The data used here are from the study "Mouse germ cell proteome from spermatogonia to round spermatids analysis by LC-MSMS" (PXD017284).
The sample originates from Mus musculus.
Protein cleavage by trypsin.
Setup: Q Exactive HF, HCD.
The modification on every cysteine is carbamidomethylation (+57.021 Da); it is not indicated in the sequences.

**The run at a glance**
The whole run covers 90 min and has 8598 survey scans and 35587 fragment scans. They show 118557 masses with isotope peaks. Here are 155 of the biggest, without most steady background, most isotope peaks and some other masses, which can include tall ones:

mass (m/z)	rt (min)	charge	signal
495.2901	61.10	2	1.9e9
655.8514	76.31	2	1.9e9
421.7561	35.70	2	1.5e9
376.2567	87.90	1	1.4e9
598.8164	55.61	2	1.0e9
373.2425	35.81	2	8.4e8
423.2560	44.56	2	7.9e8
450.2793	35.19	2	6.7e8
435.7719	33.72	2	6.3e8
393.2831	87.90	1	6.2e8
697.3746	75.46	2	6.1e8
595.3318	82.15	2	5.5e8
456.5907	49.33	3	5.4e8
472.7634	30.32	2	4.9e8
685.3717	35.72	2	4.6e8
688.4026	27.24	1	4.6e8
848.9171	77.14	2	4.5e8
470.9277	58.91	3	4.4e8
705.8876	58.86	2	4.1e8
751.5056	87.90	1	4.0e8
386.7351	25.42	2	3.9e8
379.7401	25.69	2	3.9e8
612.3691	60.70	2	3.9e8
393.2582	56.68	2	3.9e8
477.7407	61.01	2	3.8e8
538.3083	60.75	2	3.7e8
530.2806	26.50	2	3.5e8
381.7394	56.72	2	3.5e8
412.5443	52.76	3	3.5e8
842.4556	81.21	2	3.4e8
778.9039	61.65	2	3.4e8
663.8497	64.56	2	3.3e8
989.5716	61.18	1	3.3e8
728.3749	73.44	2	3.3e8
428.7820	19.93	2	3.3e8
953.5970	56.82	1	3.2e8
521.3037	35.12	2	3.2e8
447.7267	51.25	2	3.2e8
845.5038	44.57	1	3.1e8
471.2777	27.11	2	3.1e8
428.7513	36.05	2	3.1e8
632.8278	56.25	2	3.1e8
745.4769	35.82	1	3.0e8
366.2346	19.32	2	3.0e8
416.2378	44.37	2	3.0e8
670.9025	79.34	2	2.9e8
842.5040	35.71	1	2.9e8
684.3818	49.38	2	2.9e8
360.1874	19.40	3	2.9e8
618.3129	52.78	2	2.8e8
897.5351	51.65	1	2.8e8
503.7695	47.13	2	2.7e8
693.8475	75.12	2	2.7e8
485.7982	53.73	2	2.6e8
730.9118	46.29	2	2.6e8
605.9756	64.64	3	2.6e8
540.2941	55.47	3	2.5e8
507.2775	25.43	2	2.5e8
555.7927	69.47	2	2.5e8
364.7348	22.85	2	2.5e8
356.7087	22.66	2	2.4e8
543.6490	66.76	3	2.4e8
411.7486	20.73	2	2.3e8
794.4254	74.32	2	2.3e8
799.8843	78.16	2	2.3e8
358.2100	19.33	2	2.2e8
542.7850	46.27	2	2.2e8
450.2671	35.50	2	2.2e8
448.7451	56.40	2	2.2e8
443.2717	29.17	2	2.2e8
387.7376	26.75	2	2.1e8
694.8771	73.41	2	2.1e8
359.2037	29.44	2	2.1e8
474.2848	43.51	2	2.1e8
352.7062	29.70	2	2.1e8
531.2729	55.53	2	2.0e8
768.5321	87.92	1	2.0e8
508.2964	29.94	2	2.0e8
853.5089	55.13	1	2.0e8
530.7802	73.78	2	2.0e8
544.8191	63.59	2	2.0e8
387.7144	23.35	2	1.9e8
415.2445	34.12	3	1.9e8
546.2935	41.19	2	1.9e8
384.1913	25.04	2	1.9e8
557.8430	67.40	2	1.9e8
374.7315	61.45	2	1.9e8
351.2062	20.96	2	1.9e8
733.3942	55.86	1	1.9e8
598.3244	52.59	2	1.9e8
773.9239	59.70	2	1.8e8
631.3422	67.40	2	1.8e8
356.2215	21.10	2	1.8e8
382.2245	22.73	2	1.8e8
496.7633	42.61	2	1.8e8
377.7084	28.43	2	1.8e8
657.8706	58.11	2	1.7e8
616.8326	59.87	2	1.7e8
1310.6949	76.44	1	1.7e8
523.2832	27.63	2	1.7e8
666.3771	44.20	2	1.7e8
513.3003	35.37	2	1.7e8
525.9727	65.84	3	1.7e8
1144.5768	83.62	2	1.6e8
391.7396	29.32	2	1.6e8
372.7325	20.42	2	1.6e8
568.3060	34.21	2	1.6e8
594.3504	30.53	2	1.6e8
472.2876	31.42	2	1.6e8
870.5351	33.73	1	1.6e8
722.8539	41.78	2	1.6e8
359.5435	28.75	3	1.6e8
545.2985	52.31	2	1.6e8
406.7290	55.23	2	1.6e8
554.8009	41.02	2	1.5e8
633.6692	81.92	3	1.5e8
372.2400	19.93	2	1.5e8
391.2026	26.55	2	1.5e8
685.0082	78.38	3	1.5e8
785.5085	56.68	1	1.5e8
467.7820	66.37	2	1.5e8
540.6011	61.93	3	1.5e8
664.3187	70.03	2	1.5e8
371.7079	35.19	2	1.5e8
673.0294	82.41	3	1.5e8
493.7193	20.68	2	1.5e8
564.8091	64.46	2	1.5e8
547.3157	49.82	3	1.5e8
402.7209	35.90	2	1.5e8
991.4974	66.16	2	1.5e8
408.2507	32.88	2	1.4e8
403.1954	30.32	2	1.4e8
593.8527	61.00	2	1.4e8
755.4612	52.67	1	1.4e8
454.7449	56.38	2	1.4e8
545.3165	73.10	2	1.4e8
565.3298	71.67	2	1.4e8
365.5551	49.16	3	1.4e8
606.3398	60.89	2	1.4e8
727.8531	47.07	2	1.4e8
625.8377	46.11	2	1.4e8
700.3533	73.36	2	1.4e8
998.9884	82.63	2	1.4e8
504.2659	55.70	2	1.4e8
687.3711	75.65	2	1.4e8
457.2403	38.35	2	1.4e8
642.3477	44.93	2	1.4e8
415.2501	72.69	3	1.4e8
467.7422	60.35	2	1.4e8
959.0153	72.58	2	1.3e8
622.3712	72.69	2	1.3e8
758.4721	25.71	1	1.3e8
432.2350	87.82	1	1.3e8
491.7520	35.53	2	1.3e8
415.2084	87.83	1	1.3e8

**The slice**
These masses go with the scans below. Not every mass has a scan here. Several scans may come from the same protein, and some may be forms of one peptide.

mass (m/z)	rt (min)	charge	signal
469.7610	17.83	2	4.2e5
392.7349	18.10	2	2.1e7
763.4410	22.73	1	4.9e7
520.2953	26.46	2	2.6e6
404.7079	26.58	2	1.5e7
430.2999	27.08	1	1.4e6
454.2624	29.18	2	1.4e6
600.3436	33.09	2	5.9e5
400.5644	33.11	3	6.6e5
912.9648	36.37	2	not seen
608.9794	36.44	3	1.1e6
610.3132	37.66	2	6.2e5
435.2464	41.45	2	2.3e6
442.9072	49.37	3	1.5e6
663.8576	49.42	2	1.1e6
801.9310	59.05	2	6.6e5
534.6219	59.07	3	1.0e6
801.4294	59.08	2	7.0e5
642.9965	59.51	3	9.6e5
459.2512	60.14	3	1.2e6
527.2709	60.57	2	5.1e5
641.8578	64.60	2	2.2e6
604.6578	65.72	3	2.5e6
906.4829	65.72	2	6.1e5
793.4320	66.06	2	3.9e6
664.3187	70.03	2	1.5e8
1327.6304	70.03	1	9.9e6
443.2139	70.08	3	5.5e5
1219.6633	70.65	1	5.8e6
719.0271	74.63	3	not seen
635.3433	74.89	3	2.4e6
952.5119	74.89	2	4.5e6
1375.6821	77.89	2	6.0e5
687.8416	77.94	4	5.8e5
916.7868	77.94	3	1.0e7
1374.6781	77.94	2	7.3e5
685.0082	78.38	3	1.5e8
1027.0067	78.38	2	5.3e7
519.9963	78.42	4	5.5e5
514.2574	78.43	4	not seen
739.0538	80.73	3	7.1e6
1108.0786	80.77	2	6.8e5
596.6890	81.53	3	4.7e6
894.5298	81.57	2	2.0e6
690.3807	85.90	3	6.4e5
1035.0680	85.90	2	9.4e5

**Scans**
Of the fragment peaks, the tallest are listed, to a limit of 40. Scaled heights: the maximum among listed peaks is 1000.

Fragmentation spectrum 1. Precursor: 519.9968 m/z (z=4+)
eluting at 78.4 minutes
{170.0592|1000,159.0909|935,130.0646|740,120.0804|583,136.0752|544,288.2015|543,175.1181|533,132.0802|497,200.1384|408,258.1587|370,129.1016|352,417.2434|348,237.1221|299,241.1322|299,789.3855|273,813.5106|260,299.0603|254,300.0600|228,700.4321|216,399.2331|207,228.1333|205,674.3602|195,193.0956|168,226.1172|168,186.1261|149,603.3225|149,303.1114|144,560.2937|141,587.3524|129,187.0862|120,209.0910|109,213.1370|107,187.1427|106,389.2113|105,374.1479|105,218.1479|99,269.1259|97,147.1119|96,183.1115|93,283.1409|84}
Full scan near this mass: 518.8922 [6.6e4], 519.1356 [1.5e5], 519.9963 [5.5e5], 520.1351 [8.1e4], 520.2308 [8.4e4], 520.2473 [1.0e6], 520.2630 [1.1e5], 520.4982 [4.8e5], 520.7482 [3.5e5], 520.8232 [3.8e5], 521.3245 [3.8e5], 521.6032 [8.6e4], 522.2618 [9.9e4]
Sequence: WVTYFNKPDIDAWELR, carrying an aluminium ion in place of three protons (+23.958 Da) at an undetermined site
Reliability: 40%
Explained peaks: 120.0804 imm(F); 136.0752 imm(Y); 159.0909 imm(W); 175.1181 y(1); 258.1587 a(2); 288.2015 y(2); 399.2331 y(3)-H2O; 417.2434 y(3); 603.3225 y(4); 674.3602 y(5)

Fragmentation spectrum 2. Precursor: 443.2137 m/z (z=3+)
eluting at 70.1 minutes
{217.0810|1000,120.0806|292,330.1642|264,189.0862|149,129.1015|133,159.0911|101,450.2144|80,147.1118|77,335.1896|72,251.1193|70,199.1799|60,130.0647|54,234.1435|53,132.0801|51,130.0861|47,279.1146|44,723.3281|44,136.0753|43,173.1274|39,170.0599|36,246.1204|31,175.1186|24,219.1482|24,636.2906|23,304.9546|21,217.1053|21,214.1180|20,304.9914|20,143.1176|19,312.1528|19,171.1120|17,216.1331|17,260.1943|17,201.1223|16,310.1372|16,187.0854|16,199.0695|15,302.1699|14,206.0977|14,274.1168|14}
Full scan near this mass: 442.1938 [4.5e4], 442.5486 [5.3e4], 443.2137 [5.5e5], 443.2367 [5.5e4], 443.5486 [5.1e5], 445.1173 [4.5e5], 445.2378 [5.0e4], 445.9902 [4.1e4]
Sequence: MFVGGLSWDTSK
Reliability: 99%
Explained peaks: 120.0806 imm(F); 129.1015 y(1)-H2O; 130.0861 y(1)-NH3; 147.1118 y(1); 159.0911 imm(W); 214.1180 internal-VGG; 216.1331 y(2)-H2O; 234.1435 y(2); 251.1193 a(2); 279.1146 b(2); 310.1372 y(5)-NH3++; 335.1896 y(3); 450.2144 y(4); 636.2906 y(5); 723.3281 y(6)

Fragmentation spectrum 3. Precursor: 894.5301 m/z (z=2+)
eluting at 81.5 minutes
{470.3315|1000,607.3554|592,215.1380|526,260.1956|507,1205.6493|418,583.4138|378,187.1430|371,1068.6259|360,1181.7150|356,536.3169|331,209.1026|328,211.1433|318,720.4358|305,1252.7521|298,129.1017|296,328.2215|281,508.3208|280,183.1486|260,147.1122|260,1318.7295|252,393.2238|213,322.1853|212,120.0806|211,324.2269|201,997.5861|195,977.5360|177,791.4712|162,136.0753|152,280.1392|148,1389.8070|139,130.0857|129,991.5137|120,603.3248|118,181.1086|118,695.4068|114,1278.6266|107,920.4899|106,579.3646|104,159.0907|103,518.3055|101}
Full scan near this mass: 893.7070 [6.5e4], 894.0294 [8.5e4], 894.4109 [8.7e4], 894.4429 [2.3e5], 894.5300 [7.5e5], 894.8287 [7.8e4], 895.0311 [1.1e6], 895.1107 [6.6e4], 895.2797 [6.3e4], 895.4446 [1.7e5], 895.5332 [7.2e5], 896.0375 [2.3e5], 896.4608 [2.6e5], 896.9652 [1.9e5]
Sequence: TLLAHAIAGELDLPILK
Reliability: 99%
Explained peaks: 129.1017 y(1)-H2O; 130.0857 y(1)-NH3; 147.1122 y(1); 181.1086 internal-AH-CO; 183.1486 internal-LP-CO; 187.1430 a(2); 209.1026 internal-AH; 211.1433 internal-LP; 215.1380 b(2); 260.1956 y(2); 280.1392 internal-AHA; 322.1853 internal-LAH; 324.2269 internal-LPI; 328.2215 b(3); 393.2238 internal-LAHA; 470.3315 y(4); 508.3208 a(5); 518.3055 b(5)-H2O; 536.3169 b(5); 583.4138 y(5); 603.3248 b(12)++; 607.3554 b(6); 695.4068 y(13)++; 720.4358 b(7); 791.4712 b(8); 977.5360 b(10); 997.5861 y(9); 1068.6259 y(10); 1181.7150 y(11); 1205.6493 b(12); 1252.7521 y(12); 1318.7295 b(13); 1389.8070 y(13)

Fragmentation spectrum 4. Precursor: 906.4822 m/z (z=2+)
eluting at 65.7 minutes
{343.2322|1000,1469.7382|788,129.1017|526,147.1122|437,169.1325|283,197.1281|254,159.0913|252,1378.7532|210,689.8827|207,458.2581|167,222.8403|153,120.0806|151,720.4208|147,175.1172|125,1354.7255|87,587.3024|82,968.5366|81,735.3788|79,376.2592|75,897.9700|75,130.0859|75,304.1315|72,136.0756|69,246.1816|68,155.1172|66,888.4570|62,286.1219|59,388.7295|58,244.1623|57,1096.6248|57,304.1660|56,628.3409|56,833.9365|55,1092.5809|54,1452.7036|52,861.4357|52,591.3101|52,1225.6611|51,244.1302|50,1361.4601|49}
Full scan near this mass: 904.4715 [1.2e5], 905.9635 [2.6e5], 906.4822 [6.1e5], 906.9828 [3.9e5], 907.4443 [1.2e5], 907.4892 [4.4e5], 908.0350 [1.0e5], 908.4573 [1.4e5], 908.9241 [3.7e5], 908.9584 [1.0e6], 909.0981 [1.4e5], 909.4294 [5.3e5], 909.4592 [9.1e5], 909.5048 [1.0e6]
Sequence: RGFVFITFKEEDPVK
Reliability: 99%
Explained peaks: 120.0806 imm(F); 129.1017 y(1)-H2O; 130.0859 y(1)-NH3; 147.1122 y(1); 169.1325 internal-PV-CO; 197.1281 internal-PV; 246.1816 y(2); 304.1660 internal-GFV; 343.2322 y(3); 458.2581 y(4); 587.3024 y(5); 720.4208 b(6); 735.3788 b(12)++; 897.9700 precursor-NH3++; 968.5366 b(8); 1096.6248 b(9); 1225.6611 b(10); 1354.7255 b(11); 1452.7036 b(12)-NH3; 1469.7382 b(12)

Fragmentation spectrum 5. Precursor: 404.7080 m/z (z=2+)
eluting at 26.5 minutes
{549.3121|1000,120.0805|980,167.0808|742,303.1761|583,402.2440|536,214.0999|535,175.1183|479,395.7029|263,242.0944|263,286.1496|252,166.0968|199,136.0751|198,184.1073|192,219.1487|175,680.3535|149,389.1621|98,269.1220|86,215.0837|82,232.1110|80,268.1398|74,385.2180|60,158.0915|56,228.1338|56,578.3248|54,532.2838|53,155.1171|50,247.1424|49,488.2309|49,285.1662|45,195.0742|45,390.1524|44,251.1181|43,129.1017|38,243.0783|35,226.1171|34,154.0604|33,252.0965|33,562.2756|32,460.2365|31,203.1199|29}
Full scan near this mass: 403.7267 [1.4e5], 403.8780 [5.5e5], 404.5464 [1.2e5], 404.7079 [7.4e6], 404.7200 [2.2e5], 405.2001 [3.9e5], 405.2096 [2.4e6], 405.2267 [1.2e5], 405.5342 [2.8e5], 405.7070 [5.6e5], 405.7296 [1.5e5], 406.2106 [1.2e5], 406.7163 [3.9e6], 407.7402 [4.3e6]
Sequence: QMFGVAR
Reliability: 15%
Alternatives: QFMVGAR (prob. 15%); QFMGVAR (prob. 5%)
The peaks leave doubt about the order of one residue pair.
Explained peaks for the leading candidate: 120.0805 imm(F); 158.0915 y(1)-NH3; 175.1183 y(1); 228.1338 internal-GVA; 232.1110 a(2); 242.0944 b(2)-H2O; 243.0783 b(2)-NH3; 385.2180 y(4)-NH3; 389.1621 b(3)-H2O; 390.1524 b(3)-NH3; 395.7029 precursor-H2O++; 402.2440 y(4); 532.2838 y(5)-NH3; 549.3121 y(5); 680.3535 y(6)

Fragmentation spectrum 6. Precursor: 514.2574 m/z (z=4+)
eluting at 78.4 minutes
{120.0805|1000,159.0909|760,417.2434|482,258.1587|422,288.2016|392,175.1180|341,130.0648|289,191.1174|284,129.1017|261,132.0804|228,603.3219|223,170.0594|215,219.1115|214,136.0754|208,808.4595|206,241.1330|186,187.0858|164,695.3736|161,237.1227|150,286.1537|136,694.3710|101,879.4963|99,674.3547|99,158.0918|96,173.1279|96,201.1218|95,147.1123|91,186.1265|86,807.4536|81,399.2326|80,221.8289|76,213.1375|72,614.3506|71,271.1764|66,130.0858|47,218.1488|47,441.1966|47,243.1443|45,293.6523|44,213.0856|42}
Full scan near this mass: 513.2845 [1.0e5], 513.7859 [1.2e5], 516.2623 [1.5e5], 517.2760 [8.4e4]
Sequence: WVTYFNKPDIDAWELR at M+1
Reliability: 90%
Explained peaks: 120.0805 imm(F); 136.0754 imm(Y); 158.0918 y(1)-NH3; 159.0909 imm(W); 173.1279 internal-VT-CO; 175.1180 y(1); 201.1218 internal-VT; 213.0856 internal-PD; 243.1443 internal-NK; 258.1587 a(2); 271.1764 y(2)-NH3; 286.1537 b(2); 288.2016 y(2); 293.6523 y(4)-NH3++; 399.2326 y(3)-H2O; 417.2434 y(3); 441.1966 internal-PDID; 603.3219 y(4); 674.3547 y(5)

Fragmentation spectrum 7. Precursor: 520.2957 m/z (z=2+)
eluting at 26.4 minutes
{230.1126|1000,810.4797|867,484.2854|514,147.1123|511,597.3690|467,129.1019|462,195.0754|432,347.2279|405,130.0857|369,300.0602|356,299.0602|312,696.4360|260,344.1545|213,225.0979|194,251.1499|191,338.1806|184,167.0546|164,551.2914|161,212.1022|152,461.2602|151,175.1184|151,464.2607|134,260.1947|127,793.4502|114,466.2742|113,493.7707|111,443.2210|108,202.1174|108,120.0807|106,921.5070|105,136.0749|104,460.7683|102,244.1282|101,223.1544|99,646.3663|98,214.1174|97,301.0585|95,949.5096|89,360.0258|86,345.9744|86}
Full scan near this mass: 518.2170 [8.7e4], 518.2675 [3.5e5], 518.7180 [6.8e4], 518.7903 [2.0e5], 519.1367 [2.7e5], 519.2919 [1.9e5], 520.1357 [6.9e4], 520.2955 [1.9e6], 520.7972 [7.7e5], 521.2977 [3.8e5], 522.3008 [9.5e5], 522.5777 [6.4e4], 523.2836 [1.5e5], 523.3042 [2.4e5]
Sequence: TQNVLHSLK
Reliability: 99%
Explained peaks: 129.1019 y(1)-H2O; 130.0857 y(1)-NH3; 147.1123 y(1); 202.1174 a(2); 212.1022 b(2)-H2O; 214.1174 internal-NV; 223.1544 internal-LH-CO; 225.0979 internal-HS; 230.1126 b(2); 251.1499 internal-LH; 260.1947 y(2); 338.1806 b(6)-H2O++; 344.1545 b(3); 347.2279 y(3); 443.2210 b(4); 460.7683 y(8)-H2O++; 461.2602 y(8)-NH3++; 464.2607 internal-NVLH; 466.2742 y(4)-H2O; 484.2854 y(4); 597.3690 y(5); 696.4360 y(6); 793.4502 y(7)-NH3; 810.4797 y(7); 921.5070 y(8)-NH3

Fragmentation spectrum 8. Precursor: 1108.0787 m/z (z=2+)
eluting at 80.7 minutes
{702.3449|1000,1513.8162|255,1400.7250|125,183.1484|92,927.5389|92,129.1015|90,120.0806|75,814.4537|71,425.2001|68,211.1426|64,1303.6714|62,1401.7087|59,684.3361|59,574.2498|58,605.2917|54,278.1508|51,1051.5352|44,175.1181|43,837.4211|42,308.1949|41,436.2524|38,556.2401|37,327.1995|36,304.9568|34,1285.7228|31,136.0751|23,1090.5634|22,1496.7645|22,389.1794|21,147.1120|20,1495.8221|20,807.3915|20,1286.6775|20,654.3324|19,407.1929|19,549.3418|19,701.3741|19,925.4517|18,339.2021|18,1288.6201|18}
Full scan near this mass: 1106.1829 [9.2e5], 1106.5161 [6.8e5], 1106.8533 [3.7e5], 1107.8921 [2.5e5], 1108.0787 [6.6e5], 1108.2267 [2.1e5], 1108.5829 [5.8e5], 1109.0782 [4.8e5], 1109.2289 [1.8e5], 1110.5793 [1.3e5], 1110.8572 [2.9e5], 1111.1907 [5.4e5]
Sequence: LPPIQQHILNMLDPPTEMK
Reliability: 98%
Explained peaks: 129.1015 y(1)-H2O; 147.1120 y(1); 183.1484 a(2); 211.1426 b(2); 278.1508 y(2); 308.1949 b(3); 339.2021 internal-PIQ; 389.1794 y(3)-H2O; 407.1929 y(3); 425.2001 internal-PPTE; 436.2524 internal-PPIQ; 549.3418 b(5); 556.2401 internal-PPTEM; 605.2917 y(5); 684.3361 y(6)-H2O; 702.3449 y(6); 814.4537 b(7); 927.5389 b(8); 1051.5352 y(18)++; 1288.6201 y(11); 1401.7087 y(12); 1513.8162 b(13)

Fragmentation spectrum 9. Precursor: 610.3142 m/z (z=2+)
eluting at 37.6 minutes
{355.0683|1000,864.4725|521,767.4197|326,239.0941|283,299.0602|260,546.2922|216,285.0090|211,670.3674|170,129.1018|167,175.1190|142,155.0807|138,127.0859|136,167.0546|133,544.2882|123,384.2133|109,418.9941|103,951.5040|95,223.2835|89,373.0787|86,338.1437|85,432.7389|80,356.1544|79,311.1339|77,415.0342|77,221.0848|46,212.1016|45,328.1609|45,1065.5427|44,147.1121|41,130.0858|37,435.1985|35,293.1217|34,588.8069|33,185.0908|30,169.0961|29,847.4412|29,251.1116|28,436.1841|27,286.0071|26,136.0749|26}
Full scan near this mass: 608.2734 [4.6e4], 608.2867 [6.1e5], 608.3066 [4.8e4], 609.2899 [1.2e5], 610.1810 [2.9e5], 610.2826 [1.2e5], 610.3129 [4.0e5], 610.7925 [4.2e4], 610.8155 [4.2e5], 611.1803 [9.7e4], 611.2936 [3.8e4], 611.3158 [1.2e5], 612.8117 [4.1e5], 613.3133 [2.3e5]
Sequence: GPNSPPPGMPLR
Reliability: 99%
Explained peaks: 127.0859 a(2); 155.0807 b(2); 175.1190 y(1); 251.1116 b(3)-H2O; 328.1609 a(4); 338.1437 b(4)-H2O; 356.1544 b(4); 384.2133 y(7)++; 432.7389 y(8)++; 435.1985 b(5)-H2O; 436.1841 b(5)-NH3; 670.3674 y(6); 767.4197 y(7); 847.4412 y(8)-NH3; 864.4725 y(8); 951.5040 y(9); 1065.5427 y(10)

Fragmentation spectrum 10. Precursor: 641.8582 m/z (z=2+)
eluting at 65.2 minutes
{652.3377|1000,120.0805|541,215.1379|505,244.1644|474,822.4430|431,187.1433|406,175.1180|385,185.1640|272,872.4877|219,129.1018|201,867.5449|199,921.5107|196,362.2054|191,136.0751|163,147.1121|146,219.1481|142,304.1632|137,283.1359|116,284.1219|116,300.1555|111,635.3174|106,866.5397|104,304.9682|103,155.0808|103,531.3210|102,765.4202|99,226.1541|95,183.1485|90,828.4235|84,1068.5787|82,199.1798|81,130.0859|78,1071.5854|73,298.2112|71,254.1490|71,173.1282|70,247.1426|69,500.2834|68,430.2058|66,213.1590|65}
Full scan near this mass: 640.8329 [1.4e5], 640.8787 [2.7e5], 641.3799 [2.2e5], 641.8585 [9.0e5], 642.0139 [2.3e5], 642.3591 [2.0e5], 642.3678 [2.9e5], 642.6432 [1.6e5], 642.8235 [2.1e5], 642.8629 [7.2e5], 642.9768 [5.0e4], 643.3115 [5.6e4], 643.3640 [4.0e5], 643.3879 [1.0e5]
Sequence: TLFVGLPPPADR
Reliability: 99%
Explained peaks: 120.0805 imm(F); 175.1180 y(1); 187.1433 a(2); 215.1379 b(2); 219.1481 internal-FV-CO; 247.1426 internal-FV; 284.1219 internal-PAD; 304.1632 internal-FVG; 362.2054 b(3); 500.2834 b(5)-H2O; 635.3174 y(6)-NH3; 652.3377 y(6); 765.4202 y(7); 822.4430 y(8); 921.5107 y(9); 1068.5787 y(10)

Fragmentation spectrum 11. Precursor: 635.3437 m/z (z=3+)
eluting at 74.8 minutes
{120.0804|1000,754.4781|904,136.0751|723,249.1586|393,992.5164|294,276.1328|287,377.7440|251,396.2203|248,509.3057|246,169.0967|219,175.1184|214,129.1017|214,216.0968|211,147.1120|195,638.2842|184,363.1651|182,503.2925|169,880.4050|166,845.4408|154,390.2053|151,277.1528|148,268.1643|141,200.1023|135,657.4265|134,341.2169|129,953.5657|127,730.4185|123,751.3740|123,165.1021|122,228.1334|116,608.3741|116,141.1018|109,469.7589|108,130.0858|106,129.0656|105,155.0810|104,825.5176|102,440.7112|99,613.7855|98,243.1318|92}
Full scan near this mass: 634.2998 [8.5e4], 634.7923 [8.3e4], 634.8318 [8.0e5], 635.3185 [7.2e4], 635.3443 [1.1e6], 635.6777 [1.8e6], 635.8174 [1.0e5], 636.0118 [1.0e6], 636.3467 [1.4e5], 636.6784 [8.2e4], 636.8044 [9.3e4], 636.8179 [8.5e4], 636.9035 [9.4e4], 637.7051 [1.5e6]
Sequence: FQSQFLEAGAAPAVQLVK
Reliability: 99%
Explained peaks: 120.0804 imm(F); 129.0656 internal-AG; 129.1017 y(1)-H2O; 130.0858 y(1)-NH3; 141.1018 internal-AP-CO; 147.1120 y(1); 169.0967 internal-AP; 200.1023 internal-AGA; 216.0968 internal-QS; 228.1334 internal-VQ; 243.1318 internal-LE; 268.1643 internal-PAV; 276.1328 b(2); 341.2169 internal-VQL; 363.1651 b(3); 377.7440 y(7)++; 396.2203 internal-PAVQ; 509.3057 internal-PAVQL; 608.3741 internal-PAVQLV; 638.2842 b(5); 657.4265 y(6); 751.3740 b(6); 754.4781 y(7); 825.5176 y(8); 880.4050 b(7); 953.5657 y(10)

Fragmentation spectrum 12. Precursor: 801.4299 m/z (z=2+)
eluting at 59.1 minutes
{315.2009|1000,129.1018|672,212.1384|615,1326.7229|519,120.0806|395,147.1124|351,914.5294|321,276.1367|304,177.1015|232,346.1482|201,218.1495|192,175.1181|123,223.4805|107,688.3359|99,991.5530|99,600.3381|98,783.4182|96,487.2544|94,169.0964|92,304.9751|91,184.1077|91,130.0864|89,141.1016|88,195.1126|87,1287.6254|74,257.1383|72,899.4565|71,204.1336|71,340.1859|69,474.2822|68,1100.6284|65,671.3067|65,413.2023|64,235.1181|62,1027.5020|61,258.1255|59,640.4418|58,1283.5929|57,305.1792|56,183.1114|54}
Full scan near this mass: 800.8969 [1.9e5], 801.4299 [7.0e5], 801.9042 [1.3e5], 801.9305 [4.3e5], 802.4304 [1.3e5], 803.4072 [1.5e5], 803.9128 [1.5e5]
Sequence: KM[Oxidation]PESVPLEFIPAK
Reliability: 99%
Explained peaks: 120.0806 imm(F); 129.1018 y(1)-H2O; 130.0864 y(1)-NH3; 141.1016 internal-PA-CO; 147.1124 y(1); 169.0964 internal-PA; 212.1384 b(2)-CH4SO; 218.1495 y(2); 258.1255 b(2)-H2O; 276.1367 b(2); 315.2009 y(3); 340.1859 internal-PLE; 413.2023 internal-PESV; 487.2544 internal-PLEF; 600.3381 internal-PLEFI; 671.3067 b(6)-NH3; 688.3359 b(6); 914.5294 y(8); 1027.5020 b(9); 1100.6284 y(10); 1326.7229 y(12)

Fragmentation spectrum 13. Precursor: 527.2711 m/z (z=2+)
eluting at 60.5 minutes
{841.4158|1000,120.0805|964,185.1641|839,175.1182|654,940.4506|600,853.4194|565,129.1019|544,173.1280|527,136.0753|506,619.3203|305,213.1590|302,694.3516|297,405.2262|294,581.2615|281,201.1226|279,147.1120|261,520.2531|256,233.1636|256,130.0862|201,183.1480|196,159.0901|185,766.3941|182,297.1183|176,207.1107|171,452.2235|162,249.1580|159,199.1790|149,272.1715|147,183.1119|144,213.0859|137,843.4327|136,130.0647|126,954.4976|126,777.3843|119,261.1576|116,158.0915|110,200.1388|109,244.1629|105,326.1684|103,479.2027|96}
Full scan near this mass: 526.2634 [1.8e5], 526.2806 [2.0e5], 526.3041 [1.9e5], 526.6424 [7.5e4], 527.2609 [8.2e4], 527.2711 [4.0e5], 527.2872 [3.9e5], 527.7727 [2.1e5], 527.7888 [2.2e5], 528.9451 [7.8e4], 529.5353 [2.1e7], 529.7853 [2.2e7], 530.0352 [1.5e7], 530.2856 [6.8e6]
Sequence: ISSFVDMVR
Reliability: 99%
Explained peaks: 120.0805 imm(F); 158.0915 y(1)-NH3; 173.1280 a(2); 175.1182 y(1); 183.1119 b(2)-H2O; 201.1226 b(2); 405.2262 y(3); 520.2531 y(4); 619.3203 y(5); 766.3941 y(6); 853.4194 y(7); 940.4506 y(8)

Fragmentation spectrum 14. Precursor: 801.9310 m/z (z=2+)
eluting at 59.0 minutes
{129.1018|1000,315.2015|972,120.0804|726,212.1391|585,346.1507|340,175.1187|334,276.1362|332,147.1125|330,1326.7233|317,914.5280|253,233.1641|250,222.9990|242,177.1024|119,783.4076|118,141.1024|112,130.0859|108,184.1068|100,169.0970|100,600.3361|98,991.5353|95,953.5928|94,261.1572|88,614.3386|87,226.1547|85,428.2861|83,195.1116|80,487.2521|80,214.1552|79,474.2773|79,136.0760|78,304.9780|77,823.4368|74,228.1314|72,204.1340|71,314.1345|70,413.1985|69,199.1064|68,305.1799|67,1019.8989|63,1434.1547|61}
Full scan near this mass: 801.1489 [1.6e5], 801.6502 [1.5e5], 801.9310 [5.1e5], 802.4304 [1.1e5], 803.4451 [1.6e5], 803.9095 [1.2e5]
Sequence: KM[Oxidation]PESVPLEFIPAK at M+1
Reliability: 85%
Explained peaks: 120.0804 imm(F); 129.1018 y(1)-H2O; 130.0859 y(1)-NH3; 147.1125 y(1); 212.1391 b(2)-CH4SO; 276.1362 b(2); 314.1345 internal-PES; 315.2015 y(3); 413.1985 internal-PESV; 428.2861 y(4); 487.2521 internal-PLEF; 600.3361 internal-PLEFI; 914.5280 y(8); 1326.7233 y(12)

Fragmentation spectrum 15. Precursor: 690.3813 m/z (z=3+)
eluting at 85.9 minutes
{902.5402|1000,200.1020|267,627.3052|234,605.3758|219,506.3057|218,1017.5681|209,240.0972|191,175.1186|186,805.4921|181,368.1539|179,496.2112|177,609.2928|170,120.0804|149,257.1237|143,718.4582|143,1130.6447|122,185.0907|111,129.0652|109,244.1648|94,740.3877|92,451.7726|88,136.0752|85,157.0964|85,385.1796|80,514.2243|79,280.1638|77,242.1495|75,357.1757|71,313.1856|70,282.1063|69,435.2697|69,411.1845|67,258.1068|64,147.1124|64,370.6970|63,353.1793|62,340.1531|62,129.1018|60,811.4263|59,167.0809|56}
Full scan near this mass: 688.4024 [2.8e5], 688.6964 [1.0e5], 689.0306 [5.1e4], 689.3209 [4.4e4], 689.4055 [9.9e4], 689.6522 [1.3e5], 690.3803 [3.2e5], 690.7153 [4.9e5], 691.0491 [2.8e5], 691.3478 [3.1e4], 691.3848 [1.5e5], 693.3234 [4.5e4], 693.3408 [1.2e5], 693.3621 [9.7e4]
Sequence: EQQQLLAQLDPSLVAFLR
Reliability: 99%
Explained peaks: 120.0804 imm(F); 157.0964 internal-PS-CO; 167.0809 internal-PS-H2O; 175.1186 y(1); 185.0907 internal-PS; 200.1020 internal-AQ; 240.0972 b(2)-H2O; 242.1495 internal-QL; 257.1237 internal-QQ; 258.1068 b(2); 313.1856 internal-LAQ; 357.1757 internal-QLD; 368.1539 b(3)-H2O; 385.1796 internal-QQQ; 435.2697 y(3); 451.7726 y(8)++; 496.2112 b(4)-H2O; 506.3057 y(4); 514.2243 b(4); 605.3758 y(5); 609.2928 b(5)-H2O; 627.3052 b(5); 718.4582 y(6); 740.3877 b(6); 805.4921 y(7); 811.4263 b(7); 902.5402 y(8); 1017.5681 y(9); 1130.6447 y(10)

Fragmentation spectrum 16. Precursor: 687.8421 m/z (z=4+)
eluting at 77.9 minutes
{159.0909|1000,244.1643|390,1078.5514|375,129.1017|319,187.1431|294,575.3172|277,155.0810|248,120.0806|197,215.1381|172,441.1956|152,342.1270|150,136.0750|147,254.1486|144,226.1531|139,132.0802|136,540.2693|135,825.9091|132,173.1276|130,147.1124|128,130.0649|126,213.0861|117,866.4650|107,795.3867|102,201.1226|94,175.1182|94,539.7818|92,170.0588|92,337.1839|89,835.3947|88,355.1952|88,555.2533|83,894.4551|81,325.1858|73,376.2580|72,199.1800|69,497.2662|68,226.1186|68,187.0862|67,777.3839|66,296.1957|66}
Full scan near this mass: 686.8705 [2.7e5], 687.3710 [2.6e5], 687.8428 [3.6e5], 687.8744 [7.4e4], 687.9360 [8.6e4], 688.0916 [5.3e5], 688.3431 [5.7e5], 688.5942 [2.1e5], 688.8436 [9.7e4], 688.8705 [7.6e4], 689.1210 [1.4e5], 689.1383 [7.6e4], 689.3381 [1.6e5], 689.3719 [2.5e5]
Sequence: TLGTPDEVVWPGVTSMPDYKPSFPK
Reliability: 90%
Explained peaks: 120.0806 imm(F); 129.1017 y(1)-H2O; 136.0750 imm(Y); 147.1124 y(1); 155.0810 internal-PG; 159.0909 imm(W); 173.1276 internal-VT-CO; 187.1431 a(2); 201.1226 internal-VT; 213.0861 internal-PD; 215.1381 b(2); 226.1531 y(2)-H2O; 244.1643 y(2); 254.1486 b(3)-H2O; 342.1270 internal-PDE; 355.1952 b(4)-H2O; 441.1956 internal-PDEV; 539.7818 y(9)++; 575.3172 y(5); 777.3839 y(14)++; 795.3867 b(8)-H2O; 825.9091 y(15)++; 894.4551 b(9)-H2O; 1078.5514 y(9)

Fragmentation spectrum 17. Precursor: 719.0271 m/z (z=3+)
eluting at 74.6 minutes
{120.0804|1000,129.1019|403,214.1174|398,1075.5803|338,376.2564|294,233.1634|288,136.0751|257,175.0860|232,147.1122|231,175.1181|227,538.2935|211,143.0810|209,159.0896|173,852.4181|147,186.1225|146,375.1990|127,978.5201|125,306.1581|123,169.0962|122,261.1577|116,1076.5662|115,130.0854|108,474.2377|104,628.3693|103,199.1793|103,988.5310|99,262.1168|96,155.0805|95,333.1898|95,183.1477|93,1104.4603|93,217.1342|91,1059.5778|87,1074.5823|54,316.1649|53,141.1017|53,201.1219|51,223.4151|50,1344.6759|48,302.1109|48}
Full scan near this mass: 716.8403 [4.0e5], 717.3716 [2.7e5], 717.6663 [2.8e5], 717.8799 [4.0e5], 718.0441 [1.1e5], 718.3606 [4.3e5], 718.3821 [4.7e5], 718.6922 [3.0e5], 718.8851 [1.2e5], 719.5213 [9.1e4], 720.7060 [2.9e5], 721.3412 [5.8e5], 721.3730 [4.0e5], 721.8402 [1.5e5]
Sequence: IFNVMGFPADKDWEDIKK at M+2
Reliability: 60%
Explained peaks: 120.0804 imm(F); 129.1019 y(1)-H2O; 130.0854 y(1)-NH3; 147.1122 y(1); 159.0896 imm(W); 233.1634 a(2); 261.1577 b(2); 316.1649 internal-FPA; 375.1990 b(3); 1344.6759 y(11)

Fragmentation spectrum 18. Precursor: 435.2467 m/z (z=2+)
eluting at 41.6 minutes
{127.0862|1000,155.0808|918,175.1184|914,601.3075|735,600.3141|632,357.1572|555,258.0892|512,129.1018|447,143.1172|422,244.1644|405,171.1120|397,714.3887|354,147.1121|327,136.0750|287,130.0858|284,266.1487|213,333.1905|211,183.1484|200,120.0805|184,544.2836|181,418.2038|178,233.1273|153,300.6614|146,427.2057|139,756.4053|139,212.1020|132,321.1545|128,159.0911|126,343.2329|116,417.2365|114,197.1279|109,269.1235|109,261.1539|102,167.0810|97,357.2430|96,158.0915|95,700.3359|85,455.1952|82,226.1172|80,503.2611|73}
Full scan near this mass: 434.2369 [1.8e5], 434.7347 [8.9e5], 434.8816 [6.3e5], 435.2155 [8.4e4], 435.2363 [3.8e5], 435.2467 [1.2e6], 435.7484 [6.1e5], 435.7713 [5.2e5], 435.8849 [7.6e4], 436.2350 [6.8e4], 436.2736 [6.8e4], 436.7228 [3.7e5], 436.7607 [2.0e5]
Sequence: LGVPCVPK
Reliability: 99%
Explained peaks: 129.1018 y(1)-H2O; 130.0858 y(1)-NH3; 143.1172 a(2); 147.1121 y(1); 171.1120 b(2); 244.1644 y(2); 300.6614 y(5)++; 343.2329 y(3); 357.1572 internal-VPC; 503.2611 y(4); 600.3141 y(5); 756.4053 y(7)

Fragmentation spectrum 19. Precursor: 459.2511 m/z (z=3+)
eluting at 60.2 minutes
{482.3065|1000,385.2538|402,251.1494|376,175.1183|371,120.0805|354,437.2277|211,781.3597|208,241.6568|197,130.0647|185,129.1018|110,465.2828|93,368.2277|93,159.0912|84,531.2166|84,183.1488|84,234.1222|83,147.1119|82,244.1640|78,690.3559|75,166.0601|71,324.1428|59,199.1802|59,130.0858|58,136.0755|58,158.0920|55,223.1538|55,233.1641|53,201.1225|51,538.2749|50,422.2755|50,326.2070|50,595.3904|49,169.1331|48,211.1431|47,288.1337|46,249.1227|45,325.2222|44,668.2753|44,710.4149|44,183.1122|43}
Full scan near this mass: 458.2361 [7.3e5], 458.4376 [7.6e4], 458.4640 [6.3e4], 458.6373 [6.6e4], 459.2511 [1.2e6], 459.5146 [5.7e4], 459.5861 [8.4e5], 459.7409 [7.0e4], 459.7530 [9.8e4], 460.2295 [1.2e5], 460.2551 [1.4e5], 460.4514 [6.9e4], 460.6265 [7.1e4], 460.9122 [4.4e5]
Sequence: LHWTQDLPPLR
Reliability: 99%
Explained peaks: 158.0920 y(1)-NH3; 159.0912 imm(W); 175.1183 y(1); 183.1488 internal-LP-CO; 211.1431 internal-LP; 223.1538 a(2); 241.6568 y(4)++; 251.1494 b(2); 288.1337 internal-WT; 324.1428 internal-HW; 368.2277 y(3)-NH3; 385.2538 y(3); 437.2277 b(3); 465.2828 y(4)-NH3; 482.3065 y(4); 531.2166 internal-WTQD; 538.2749 b(4); 595.3904 y(5); 710.4149 y(6); 781.3597 b(6)

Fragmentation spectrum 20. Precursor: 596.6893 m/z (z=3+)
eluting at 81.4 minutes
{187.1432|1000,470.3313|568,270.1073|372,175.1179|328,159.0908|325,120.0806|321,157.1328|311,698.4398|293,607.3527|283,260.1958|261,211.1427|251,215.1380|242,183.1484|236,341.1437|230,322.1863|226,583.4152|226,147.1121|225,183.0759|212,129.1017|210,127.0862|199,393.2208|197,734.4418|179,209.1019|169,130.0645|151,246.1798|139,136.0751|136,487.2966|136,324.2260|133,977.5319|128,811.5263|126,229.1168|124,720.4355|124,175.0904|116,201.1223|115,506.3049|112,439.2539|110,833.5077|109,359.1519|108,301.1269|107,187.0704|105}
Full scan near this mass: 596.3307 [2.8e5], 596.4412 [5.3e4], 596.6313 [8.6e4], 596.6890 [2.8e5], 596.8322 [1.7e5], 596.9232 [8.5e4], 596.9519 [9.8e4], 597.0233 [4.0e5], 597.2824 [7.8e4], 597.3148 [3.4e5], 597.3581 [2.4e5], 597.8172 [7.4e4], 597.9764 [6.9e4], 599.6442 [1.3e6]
Same neutral mass as scan 3, at another charge and at about the same time. Recurring here: scan 3's b(2), b(6), b(7), b(10), y(1), y(2), y(4) and y(5).
Sequence: TLLAHAIAGELDLPILK
Reliability: 99%
Explained peaks: 129.1017 y(1)-H2O; 147.1121 y(1); 187.1432 y(3)++; 215.1380 b(2); 260.1958 y(2); 322.1863 internal-LAH; 324.2260 internal-LPI; 393.2208 internal-LAHA; 439.2539 internal-LDLP; 470.3313 y(4); 583.4152 y(5); 607.3527 b(6); 698.4398 y(6); 720.4355 b(7); 811.5263 y(7); 977.5319 b(10)

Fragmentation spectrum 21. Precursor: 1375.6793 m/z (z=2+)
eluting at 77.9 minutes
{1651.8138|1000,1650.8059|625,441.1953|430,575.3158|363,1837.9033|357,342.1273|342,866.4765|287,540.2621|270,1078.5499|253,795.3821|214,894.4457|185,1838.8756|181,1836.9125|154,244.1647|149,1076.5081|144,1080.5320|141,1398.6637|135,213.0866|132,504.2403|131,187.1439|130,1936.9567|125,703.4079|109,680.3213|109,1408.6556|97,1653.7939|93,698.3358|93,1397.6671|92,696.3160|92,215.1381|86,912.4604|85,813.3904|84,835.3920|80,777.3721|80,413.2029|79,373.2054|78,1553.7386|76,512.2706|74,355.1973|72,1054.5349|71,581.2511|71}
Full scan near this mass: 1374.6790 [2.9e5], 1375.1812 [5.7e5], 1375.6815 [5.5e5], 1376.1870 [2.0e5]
Sequence: TLGTPDEVVWPGVTSMPDYKPSFPK at M+2
Reliability: 99%
Explained peaks: 187.1439 a(2); 213.0866 internal-PD; 215.1381 b(2); 244.1647 y(2); 342.1273 internal-PDE; 355.1973 b(4)-H2O; 373.2054 b(4); 441.1953 internal-PDEV; 504.2403 internal-PDYK; 540.2621 internal-PDEVV; 575.3158 y(5); 696.3160 b(7)-H2O; 703.4079 y(6); 777.3721 y(14)++; 795.3821 b(8)-H2O; 813.3904 b(8); 866.4765 y(7); 894.4457 b(9)-H2O; 912.4604 b(9); 1078.5499 y(9); 1080.5320 b(10)-H2O; 1397.6671 y(12); 1398.6637 y(12) isotope; 1553.7386 y(14); 1650.8059 y(15); 1651.8138 y(15) isotope; 1836.9125 y(16); 1837.9033 y(16) isotope

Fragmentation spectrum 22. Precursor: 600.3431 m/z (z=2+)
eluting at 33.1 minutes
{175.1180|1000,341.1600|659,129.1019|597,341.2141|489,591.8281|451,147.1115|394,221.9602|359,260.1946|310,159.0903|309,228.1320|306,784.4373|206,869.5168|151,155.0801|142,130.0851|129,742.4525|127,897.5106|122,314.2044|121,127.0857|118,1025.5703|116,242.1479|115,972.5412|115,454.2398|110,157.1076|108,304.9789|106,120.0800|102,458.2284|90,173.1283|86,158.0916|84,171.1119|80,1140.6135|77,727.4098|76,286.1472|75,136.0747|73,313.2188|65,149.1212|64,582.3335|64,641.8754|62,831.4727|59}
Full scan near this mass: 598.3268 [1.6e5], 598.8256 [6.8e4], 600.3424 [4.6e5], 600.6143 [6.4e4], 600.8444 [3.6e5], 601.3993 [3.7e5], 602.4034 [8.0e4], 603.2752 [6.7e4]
Sequence: RATEGVLGLQR
Reliability: 99%
Explained peaks: 157.1076 y(1)-H2O; 158.0916 y(1)-NH3; 175.1180 y(1); 286.1472 y(2)-NH3; 458.2284 b(4); 591.8281 precursor-NH3++; 727.4098 b(7); 742.4525 y(7); 869.5168 a(9); 897.5106 b(9); 972.5412 y(9); 1025.5703 b(10)

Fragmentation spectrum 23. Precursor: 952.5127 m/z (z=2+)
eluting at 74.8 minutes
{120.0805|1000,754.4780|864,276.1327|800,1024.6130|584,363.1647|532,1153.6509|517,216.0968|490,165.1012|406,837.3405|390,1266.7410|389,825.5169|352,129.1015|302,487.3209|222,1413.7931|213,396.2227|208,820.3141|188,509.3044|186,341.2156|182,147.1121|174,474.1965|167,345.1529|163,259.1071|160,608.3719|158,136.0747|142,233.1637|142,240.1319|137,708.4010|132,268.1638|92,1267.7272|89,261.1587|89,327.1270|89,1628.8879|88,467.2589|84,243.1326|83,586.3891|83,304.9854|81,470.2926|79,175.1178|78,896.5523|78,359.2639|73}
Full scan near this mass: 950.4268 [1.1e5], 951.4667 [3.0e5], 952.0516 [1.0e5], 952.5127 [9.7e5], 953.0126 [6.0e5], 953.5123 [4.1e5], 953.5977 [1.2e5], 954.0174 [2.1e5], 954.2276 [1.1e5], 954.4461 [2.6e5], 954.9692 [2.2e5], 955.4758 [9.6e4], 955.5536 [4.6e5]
The same neutral mass as scan 11, in a different charge state and at about the same time. Recurring here: scan 11's b(2), b(3), y(1), y(7) and y(8).
Sequence: FQSQFLEAGAAPAVQLVK
Reliability: 99%
Explained peaks: 120.0805 imm(F); 129.1015 y(1)-H2O; 147.1121 y(1); 216.0968 internal-QS; 233.1637 internal-FL-CO; 240.1319 internal-AAP; 243.1326 internal-LE; 259.1071 b(2)-NH3; 261.1587 internal-FL; 268.1638 internal-PAV; 276.1327 b(2); 341.2156 internal-VQL; 345.1529 b(3)-H2O; 359.2639 y(3); 363.1647 b(3); 396.2227 internal-PAVQ; 470.2926 y(4)-NH3; 474.1965 b(4)-NH3; 487.3209 y(4); 509.3044 internal-PAVQL; 586.3891 y(5); 608.3719 internal-PAVQLV; 754.4780 y(7); 825.5169 y(8); 896.5523 y(9); 1024.6130 y(11); 1153.6509 y(12); 1266.7410 y(13); 1413.7931 y(14); 1628.8879 y(16)

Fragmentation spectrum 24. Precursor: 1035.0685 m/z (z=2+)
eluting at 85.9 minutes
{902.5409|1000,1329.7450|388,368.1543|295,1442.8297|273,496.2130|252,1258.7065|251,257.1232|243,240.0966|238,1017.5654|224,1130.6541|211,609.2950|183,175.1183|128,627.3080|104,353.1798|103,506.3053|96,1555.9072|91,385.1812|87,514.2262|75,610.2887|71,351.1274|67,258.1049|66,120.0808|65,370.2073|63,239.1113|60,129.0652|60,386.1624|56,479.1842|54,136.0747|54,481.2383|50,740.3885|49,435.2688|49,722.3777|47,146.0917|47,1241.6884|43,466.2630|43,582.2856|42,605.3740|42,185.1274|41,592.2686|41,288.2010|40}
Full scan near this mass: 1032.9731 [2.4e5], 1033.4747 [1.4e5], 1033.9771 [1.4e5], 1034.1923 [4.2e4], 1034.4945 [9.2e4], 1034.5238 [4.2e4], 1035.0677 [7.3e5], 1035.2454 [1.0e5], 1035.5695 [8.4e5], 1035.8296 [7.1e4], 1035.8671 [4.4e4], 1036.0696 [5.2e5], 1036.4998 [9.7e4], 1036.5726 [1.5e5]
Same neutral mass as scan 15, at another charge and at about the same time. The peaks in common include that scan's b(6), y(1), y(3), y(4), y(5), y(8), y(9) and y(10).
Sequence: EQQQLLAQLDPSLVAFLR
Reliability: 99%
Explained peaks: 120.0808 imm(F); 175.1183 y(1); 185.1274 internal-LA; 240.0966 b(2)-H2O; 257.1232 internal-QQ; 258.1049 b(2); 288.2010 y(2); 368.1543 b(3)-H2O; 370.2073 internal-QQL; 385.1812 internal-QQQ; 386.1624 b(3); 435.2688 y(3); 496.2130 b(4)-H2O; 506.3053 y(4); 514.2262 b(4); 605.3740 y(5); 609.2950 b(5)-H2O; 627.3080 b(5); 722.3777 b(6)-H2O; 740.3885 b(6); 902.5409 y(8); 1017.5654 y(9); 1130.6541 y(10); 1241.6884 y(11)-NH3; 1258.7065 y(11); 1329.7450 y(12); 1442.8297 y(13); 1555.9072 y(14)

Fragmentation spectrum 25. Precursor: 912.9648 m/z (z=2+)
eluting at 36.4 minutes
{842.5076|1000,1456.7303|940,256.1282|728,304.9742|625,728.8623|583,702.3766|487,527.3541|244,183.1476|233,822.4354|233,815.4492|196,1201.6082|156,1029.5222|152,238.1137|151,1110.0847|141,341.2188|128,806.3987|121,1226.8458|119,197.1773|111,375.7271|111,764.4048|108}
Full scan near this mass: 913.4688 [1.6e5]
Sequence: SAPLPSATAHQQQLYGR
Reliability: 90%
Explained peaks: 256.1282 b(3); 728.8623 y(13)++; 764.4048 y(6); 1029.5222 y(8); 1201.6082 y(10); 1456.7303 y(13)

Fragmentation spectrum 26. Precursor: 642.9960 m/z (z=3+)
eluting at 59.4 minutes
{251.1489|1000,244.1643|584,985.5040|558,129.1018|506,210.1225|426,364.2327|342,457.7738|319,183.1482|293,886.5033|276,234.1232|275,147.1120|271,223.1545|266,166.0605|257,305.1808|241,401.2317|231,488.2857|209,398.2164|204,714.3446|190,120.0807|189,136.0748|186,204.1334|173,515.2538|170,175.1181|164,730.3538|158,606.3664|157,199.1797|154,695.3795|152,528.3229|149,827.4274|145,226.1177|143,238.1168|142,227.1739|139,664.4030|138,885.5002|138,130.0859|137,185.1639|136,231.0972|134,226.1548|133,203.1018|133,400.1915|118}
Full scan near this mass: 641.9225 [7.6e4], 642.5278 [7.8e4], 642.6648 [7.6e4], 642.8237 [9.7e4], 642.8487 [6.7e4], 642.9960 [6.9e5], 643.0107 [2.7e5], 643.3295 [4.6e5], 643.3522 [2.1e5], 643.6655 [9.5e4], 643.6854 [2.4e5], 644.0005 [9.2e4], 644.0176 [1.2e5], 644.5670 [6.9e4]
Sequence: no confident match

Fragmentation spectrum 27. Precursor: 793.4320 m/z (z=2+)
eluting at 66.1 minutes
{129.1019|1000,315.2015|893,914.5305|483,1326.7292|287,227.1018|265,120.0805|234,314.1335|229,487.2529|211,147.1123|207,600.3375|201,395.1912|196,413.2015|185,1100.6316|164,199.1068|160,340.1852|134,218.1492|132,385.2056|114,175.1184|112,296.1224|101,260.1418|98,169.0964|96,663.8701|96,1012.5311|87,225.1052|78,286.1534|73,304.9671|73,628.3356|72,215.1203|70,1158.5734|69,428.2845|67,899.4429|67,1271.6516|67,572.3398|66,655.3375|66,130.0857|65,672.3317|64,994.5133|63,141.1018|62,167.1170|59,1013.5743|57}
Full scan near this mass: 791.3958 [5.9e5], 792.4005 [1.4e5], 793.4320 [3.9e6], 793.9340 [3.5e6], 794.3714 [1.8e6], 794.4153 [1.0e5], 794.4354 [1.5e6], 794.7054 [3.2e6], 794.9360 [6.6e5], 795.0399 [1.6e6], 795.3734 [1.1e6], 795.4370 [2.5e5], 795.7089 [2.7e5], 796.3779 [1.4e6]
Compared with scan 12, the neutral mass is about 16.00 Da lighter. Shared peaks include scan 12's y(1), y(2), y(3), y(8), y(10) and y(12). Moved by the same mass: scan 12's b(2) to 260.1418, b(6) to 672.3317.
Sequence: KMPESVPLEFIPAK
Reliability: 99%
Explained peaks: 120.0805 imm(F); 129.1019 y(1)-H2O; 130.0857 y(1)-NH3; 141.1018 internal-PA-CO; 147.1123 y(1); 169.0964 internal-PA; 199.1068 internal-PE-CO; 218.1492 y(2); 227.1018 internal-PE; 260.1418 b(2); 296.1224 internal-PES-H2O; 314.1335 internal-PES; 315.2015 y(3); 340.1852 internal-PLE; 413.2015 internal-PESV; 428.2845 y(4); 487.2529 internal-PLEF; 600.3375 internal-PLEFI; 663.8701 y(12)++; 672.3317 b(6); 914.5305 y(8); 1100.6316 y(10); 1158.5734 b(10); 1326.7292 y(12)

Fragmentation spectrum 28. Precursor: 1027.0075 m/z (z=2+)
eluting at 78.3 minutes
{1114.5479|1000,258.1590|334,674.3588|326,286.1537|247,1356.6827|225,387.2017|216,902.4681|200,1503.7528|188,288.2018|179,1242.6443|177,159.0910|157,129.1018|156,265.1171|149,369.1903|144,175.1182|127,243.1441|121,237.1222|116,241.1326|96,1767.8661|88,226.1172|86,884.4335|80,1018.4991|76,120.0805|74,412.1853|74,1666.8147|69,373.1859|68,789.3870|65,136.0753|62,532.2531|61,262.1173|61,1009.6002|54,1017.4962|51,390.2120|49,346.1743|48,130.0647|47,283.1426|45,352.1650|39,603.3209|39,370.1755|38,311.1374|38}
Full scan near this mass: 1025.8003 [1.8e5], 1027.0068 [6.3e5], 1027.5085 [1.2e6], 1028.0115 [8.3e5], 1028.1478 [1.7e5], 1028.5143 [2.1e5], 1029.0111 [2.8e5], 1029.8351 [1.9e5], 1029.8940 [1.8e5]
Sequence: WVTYFNKPDIDAWELR
Reliability: 99%
Explained peaks: 120.0805 imm(F); 136.0753 imm(Y); 159.0910 imm(W); 175.1182 y(1); 237.1222 internal-TY-CO; 243.1441 internal-NK; 258.1590 a(2); 262.1173 internal-FN; 265.1171 internal-TY; 283.1426 internal-YF-CO; 286.1537 b(2); 288.2018 y(2); 311.1374 internal-YF; 369.1903 b(3)-H2O; 387.2017 b(3); 390.2120 internal-FNK; 412.1853 internal-TYF; 532.2531 b(4)-H2O; 603.3209 y(4); 674.3588 y(5); 789.3870 y(6); 884.4335 y(14)++; 902.4681 y(7); 1017.4962 y(8); 1018.4991 precursor-NH3++; 1114.5479 y(9); 1242.6443 y(10); 1356.6827 y(11); 1503.7528 y(12); 1666.8147 y(13); 1767.8661 y(14)

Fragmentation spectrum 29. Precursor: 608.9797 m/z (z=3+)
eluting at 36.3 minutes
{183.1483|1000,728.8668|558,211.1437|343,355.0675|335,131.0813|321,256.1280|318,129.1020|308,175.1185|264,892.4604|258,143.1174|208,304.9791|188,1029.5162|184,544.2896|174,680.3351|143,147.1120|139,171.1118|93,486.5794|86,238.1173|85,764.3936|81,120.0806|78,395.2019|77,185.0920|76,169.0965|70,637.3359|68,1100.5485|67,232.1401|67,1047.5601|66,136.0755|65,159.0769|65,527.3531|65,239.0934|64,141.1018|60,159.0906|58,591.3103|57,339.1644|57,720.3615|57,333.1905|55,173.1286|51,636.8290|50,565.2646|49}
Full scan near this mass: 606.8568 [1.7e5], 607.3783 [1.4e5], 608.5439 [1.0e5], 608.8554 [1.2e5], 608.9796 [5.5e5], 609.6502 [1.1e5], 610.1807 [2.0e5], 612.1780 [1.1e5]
The same neutral mass as scan 25, at another charge and at about the same time. Recurring here: scan 25's b(3), y(6), y(8) and y(13)++.
Sequence: SAPLPSATAHQQQLYGR
Reliability: 99%
Explained peaks: 131.0813 a(2); 136.0755 imm(Y); 141.1018 internal-AP-CO; 159.0769 b(2); 169.0965 internal-AP; 175.1185 y(1); 183.1483 internal-PL-CO; 185.0920 internal-PS; 211.1437 internal-PL; 232.1401 y(2); 238.1173 b(3)-H2O; 256.1280 b(3); 395.2019 y(3); 636.8290 y(11)++; 637.3359 y(11)++ isotope; 680.3351 y(12)++; 720.3615 y(13)-NH3++; 728.8668 y(13)++; 764.3936 y(6); 892.4604 y(7); 1029.5162 y(8); 1100.5485 y(9)

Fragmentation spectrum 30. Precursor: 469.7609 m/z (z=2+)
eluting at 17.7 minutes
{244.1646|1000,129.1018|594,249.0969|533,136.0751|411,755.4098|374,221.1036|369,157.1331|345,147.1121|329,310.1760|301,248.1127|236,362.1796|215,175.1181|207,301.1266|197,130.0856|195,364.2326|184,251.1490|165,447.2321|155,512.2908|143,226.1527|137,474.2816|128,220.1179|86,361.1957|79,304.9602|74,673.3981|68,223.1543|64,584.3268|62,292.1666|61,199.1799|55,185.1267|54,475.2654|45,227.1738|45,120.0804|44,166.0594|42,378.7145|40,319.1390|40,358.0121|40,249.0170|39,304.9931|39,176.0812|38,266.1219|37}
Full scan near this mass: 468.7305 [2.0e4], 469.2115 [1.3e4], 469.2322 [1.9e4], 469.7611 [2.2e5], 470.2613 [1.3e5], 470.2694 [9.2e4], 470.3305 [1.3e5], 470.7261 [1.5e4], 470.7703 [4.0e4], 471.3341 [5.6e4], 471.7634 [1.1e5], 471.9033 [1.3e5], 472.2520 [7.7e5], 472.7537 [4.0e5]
Sequence: QHLLHYK
Reliability: 95%
Explained peaks: 129.1018 y(1)-H2O; 130.0856 y(1)-NH3; 136.0751 imm(Y); 147.1121 y(1); 248.1127 b(2)-H2O; 249.0969 b(2)-NH3; 266.1219 b(2); 310.1760 y(2); 361.1957 b(3)-H2O; 362.1796 b(3)-NH3; 364.2326 internal-HLL; 447.2321 y(3); 474.2816 b(4)-H2O; 475.2654 b(4)-NH3; 673.3981 y(5)

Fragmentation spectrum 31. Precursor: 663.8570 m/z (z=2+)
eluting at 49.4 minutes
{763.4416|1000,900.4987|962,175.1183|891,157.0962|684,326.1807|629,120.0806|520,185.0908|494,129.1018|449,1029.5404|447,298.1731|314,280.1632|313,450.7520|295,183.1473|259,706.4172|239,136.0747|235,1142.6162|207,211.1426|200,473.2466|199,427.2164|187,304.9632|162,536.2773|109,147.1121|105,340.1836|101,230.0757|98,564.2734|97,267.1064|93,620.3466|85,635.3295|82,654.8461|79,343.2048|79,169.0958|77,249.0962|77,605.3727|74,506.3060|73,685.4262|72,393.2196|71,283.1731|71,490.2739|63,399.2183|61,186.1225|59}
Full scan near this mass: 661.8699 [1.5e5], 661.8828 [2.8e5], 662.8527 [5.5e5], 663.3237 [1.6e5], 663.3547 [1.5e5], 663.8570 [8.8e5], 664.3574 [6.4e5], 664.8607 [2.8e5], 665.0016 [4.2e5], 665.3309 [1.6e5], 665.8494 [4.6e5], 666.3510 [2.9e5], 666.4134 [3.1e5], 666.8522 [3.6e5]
Sequence: SPLEHGTVLFAR
Reliability: 99%
Explained peaks: 120.0806 imm(F); 157.0962 a(2); 175.1183 y(1); 183.1473 internal-PL-CO; 185.0908 b(2); 211.1426 internal-PL; 249.0962 internal-EH-H2O; 267.1064 internal-EH; 280.1632 b(3)-H2O; 298.1731 b(3); 340.1836 internal-PLE; 393.2196 y(3); 399.2183 a(4); 427.2164 b(4); 450.7520 y(8)++; 506.3060 y(4); 536.2773 a(5); 564.2734 b(5); 605.3727 y(5); 620.3466 y(11)++; 654.8461 precursor-H2O++; 706.4172 y(6); 763.4416 y(7); 900.4987 y(8); 1029.5404 y(9); 1142.6162 y(10)

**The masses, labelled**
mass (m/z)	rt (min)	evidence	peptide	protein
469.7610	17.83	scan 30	QHLLHYK	Rpap1
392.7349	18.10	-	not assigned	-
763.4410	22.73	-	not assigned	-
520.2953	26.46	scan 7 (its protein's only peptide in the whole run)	TQNVLHSLK	Setdb2 (rests on one peptide)
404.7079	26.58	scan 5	QMFGVAR (only a guess)	-
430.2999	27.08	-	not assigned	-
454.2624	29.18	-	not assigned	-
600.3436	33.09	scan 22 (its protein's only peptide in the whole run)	RATEGVLGLQR	Ppp1r12c (rests on one peptide)
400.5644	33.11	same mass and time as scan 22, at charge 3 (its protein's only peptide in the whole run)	RATEGVLGLQR	Ppp1r12c (rests on one peptide)
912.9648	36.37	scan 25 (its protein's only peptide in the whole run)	SAPLPSATAHQQQLYGR	Kat6a (rests on one peptide)
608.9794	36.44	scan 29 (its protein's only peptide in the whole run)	SAPLPSATAHQQQLYGR	Kat6a (rests on one peptide)
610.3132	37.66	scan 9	GPNSPPPGMPLR	Paat
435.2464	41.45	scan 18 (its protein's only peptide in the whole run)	LGVPCVPK	Pop1 (rests on one peptide)
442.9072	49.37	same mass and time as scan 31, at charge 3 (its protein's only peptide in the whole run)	SPLEHGTVLFAR	Ngb (rests on one peptide)
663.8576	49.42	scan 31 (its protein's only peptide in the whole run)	SPLEHGTVLFAR	Ngb (rests on one peptide)
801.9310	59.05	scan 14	KM[Oxidation]PESVPLEFIPAK at M+1	Noc4l
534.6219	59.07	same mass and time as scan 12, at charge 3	KM[Oxidation]PESVPLEFIPAK	Noc4l
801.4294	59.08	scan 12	KM[Oxidation]PESVPLEFIPAK	Noc4l
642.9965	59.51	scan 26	not assigned	-
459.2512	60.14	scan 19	LHWTQDLPPLR	Rpap1
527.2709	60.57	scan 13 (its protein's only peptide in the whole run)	ISSFVDMVR	Dnaaf9 (rests on one peptide)
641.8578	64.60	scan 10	TLFVGLPPPADR	Nvl
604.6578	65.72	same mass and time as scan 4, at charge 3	RGFVFITFKEEDPVK	Hnrnpab
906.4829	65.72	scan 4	RGFVFITFKEEDPVK	Hnrnpab
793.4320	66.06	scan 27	KMPESVPLEFIPAK	Noc4l
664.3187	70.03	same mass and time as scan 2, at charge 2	MFVGGLSWDTSK	Hnrnpab
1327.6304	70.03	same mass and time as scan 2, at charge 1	MFVGGLSWDTSK	Hnrnpab
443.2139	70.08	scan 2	MFVGGLSWDTSK	Hnrnpab
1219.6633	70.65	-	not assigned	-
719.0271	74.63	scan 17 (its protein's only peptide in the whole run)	IFNVMGFPADKDWEDIKK at M+2 (uncertain)	Cdk8, if the peptide is right (rests on one peptide)
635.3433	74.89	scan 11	FQSQFLEAGAAPAVQLVK	Rpap1
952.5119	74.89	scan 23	FQSQFLEAGAAPAVQLVK	Rpap1
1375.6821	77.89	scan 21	TLGTPDEVVWPGVTSMPDYKPSFPK at M+2	Cdk2
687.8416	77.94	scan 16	TLGTPDEVVWPGVTSMPDYKPSFPK	Cdk2
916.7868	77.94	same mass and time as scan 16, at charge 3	TLGTPDEVVWPGVTSMPDYKPSFPK	Cdk2
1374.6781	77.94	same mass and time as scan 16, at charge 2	TLGTPDEVVWPGVTSMPDYKPSFPK	Cdk2
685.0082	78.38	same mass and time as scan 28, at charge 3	WVTYFNKPDIDAWELR	Cox5a
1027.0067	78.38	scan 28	WVTYFNKPDIDAWELR	Cox5a
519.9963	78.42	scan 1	WVTYFNKPDIDAWELR and an aluminium ion in place of three protons (+23.958 Da), position not fixed by the fragments (only a guess)	Cox5a, if the peptide is right
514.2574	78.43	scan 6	WVTYFNKPDIDAWELR at M+1	Cox5a
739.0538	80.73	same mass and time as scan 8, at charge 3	LPPIQQHILNMLDPPTEMK	Xrcc5
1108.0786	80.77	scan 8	LPPIQQHILNMLDPPTEMK	Xrcc5
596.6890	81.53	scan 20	TLLAHAIAGELDLPILK	Nvl
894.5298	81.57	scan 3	TLLAHAIAGELDLPILK	Nvl
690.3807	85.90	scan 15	EQQQLLAQLDPSLVAFLR	Rpap1
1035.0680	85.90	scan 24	EQQQLLAQLDPSLVAFLR	Rpap1

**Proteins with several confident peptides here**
- Scans 2 and 4: 2 peptides of Heterogeneous nuclear ribonucleoprotein A/B (Hnrnpab, Q99020). These scans cover residues 77-88 and 200-214 of its 285 residues.
- Scans 3, 10 and 20: 2 peptides of Nuclear valosin-containing protein-like (Nvl, Q9DBY8). These scans cover residues 311-327 and 742-753 of its 855 residues.
- Scans 11, 15, 19, 23, 24 and 30: 4 peptides of RNA polymerase II-associated protein 1 (Rpap1, Q80TE0). These scans cover residues 18-35, 246-263, 353-363 and 1364-1370 of its 1409 residues.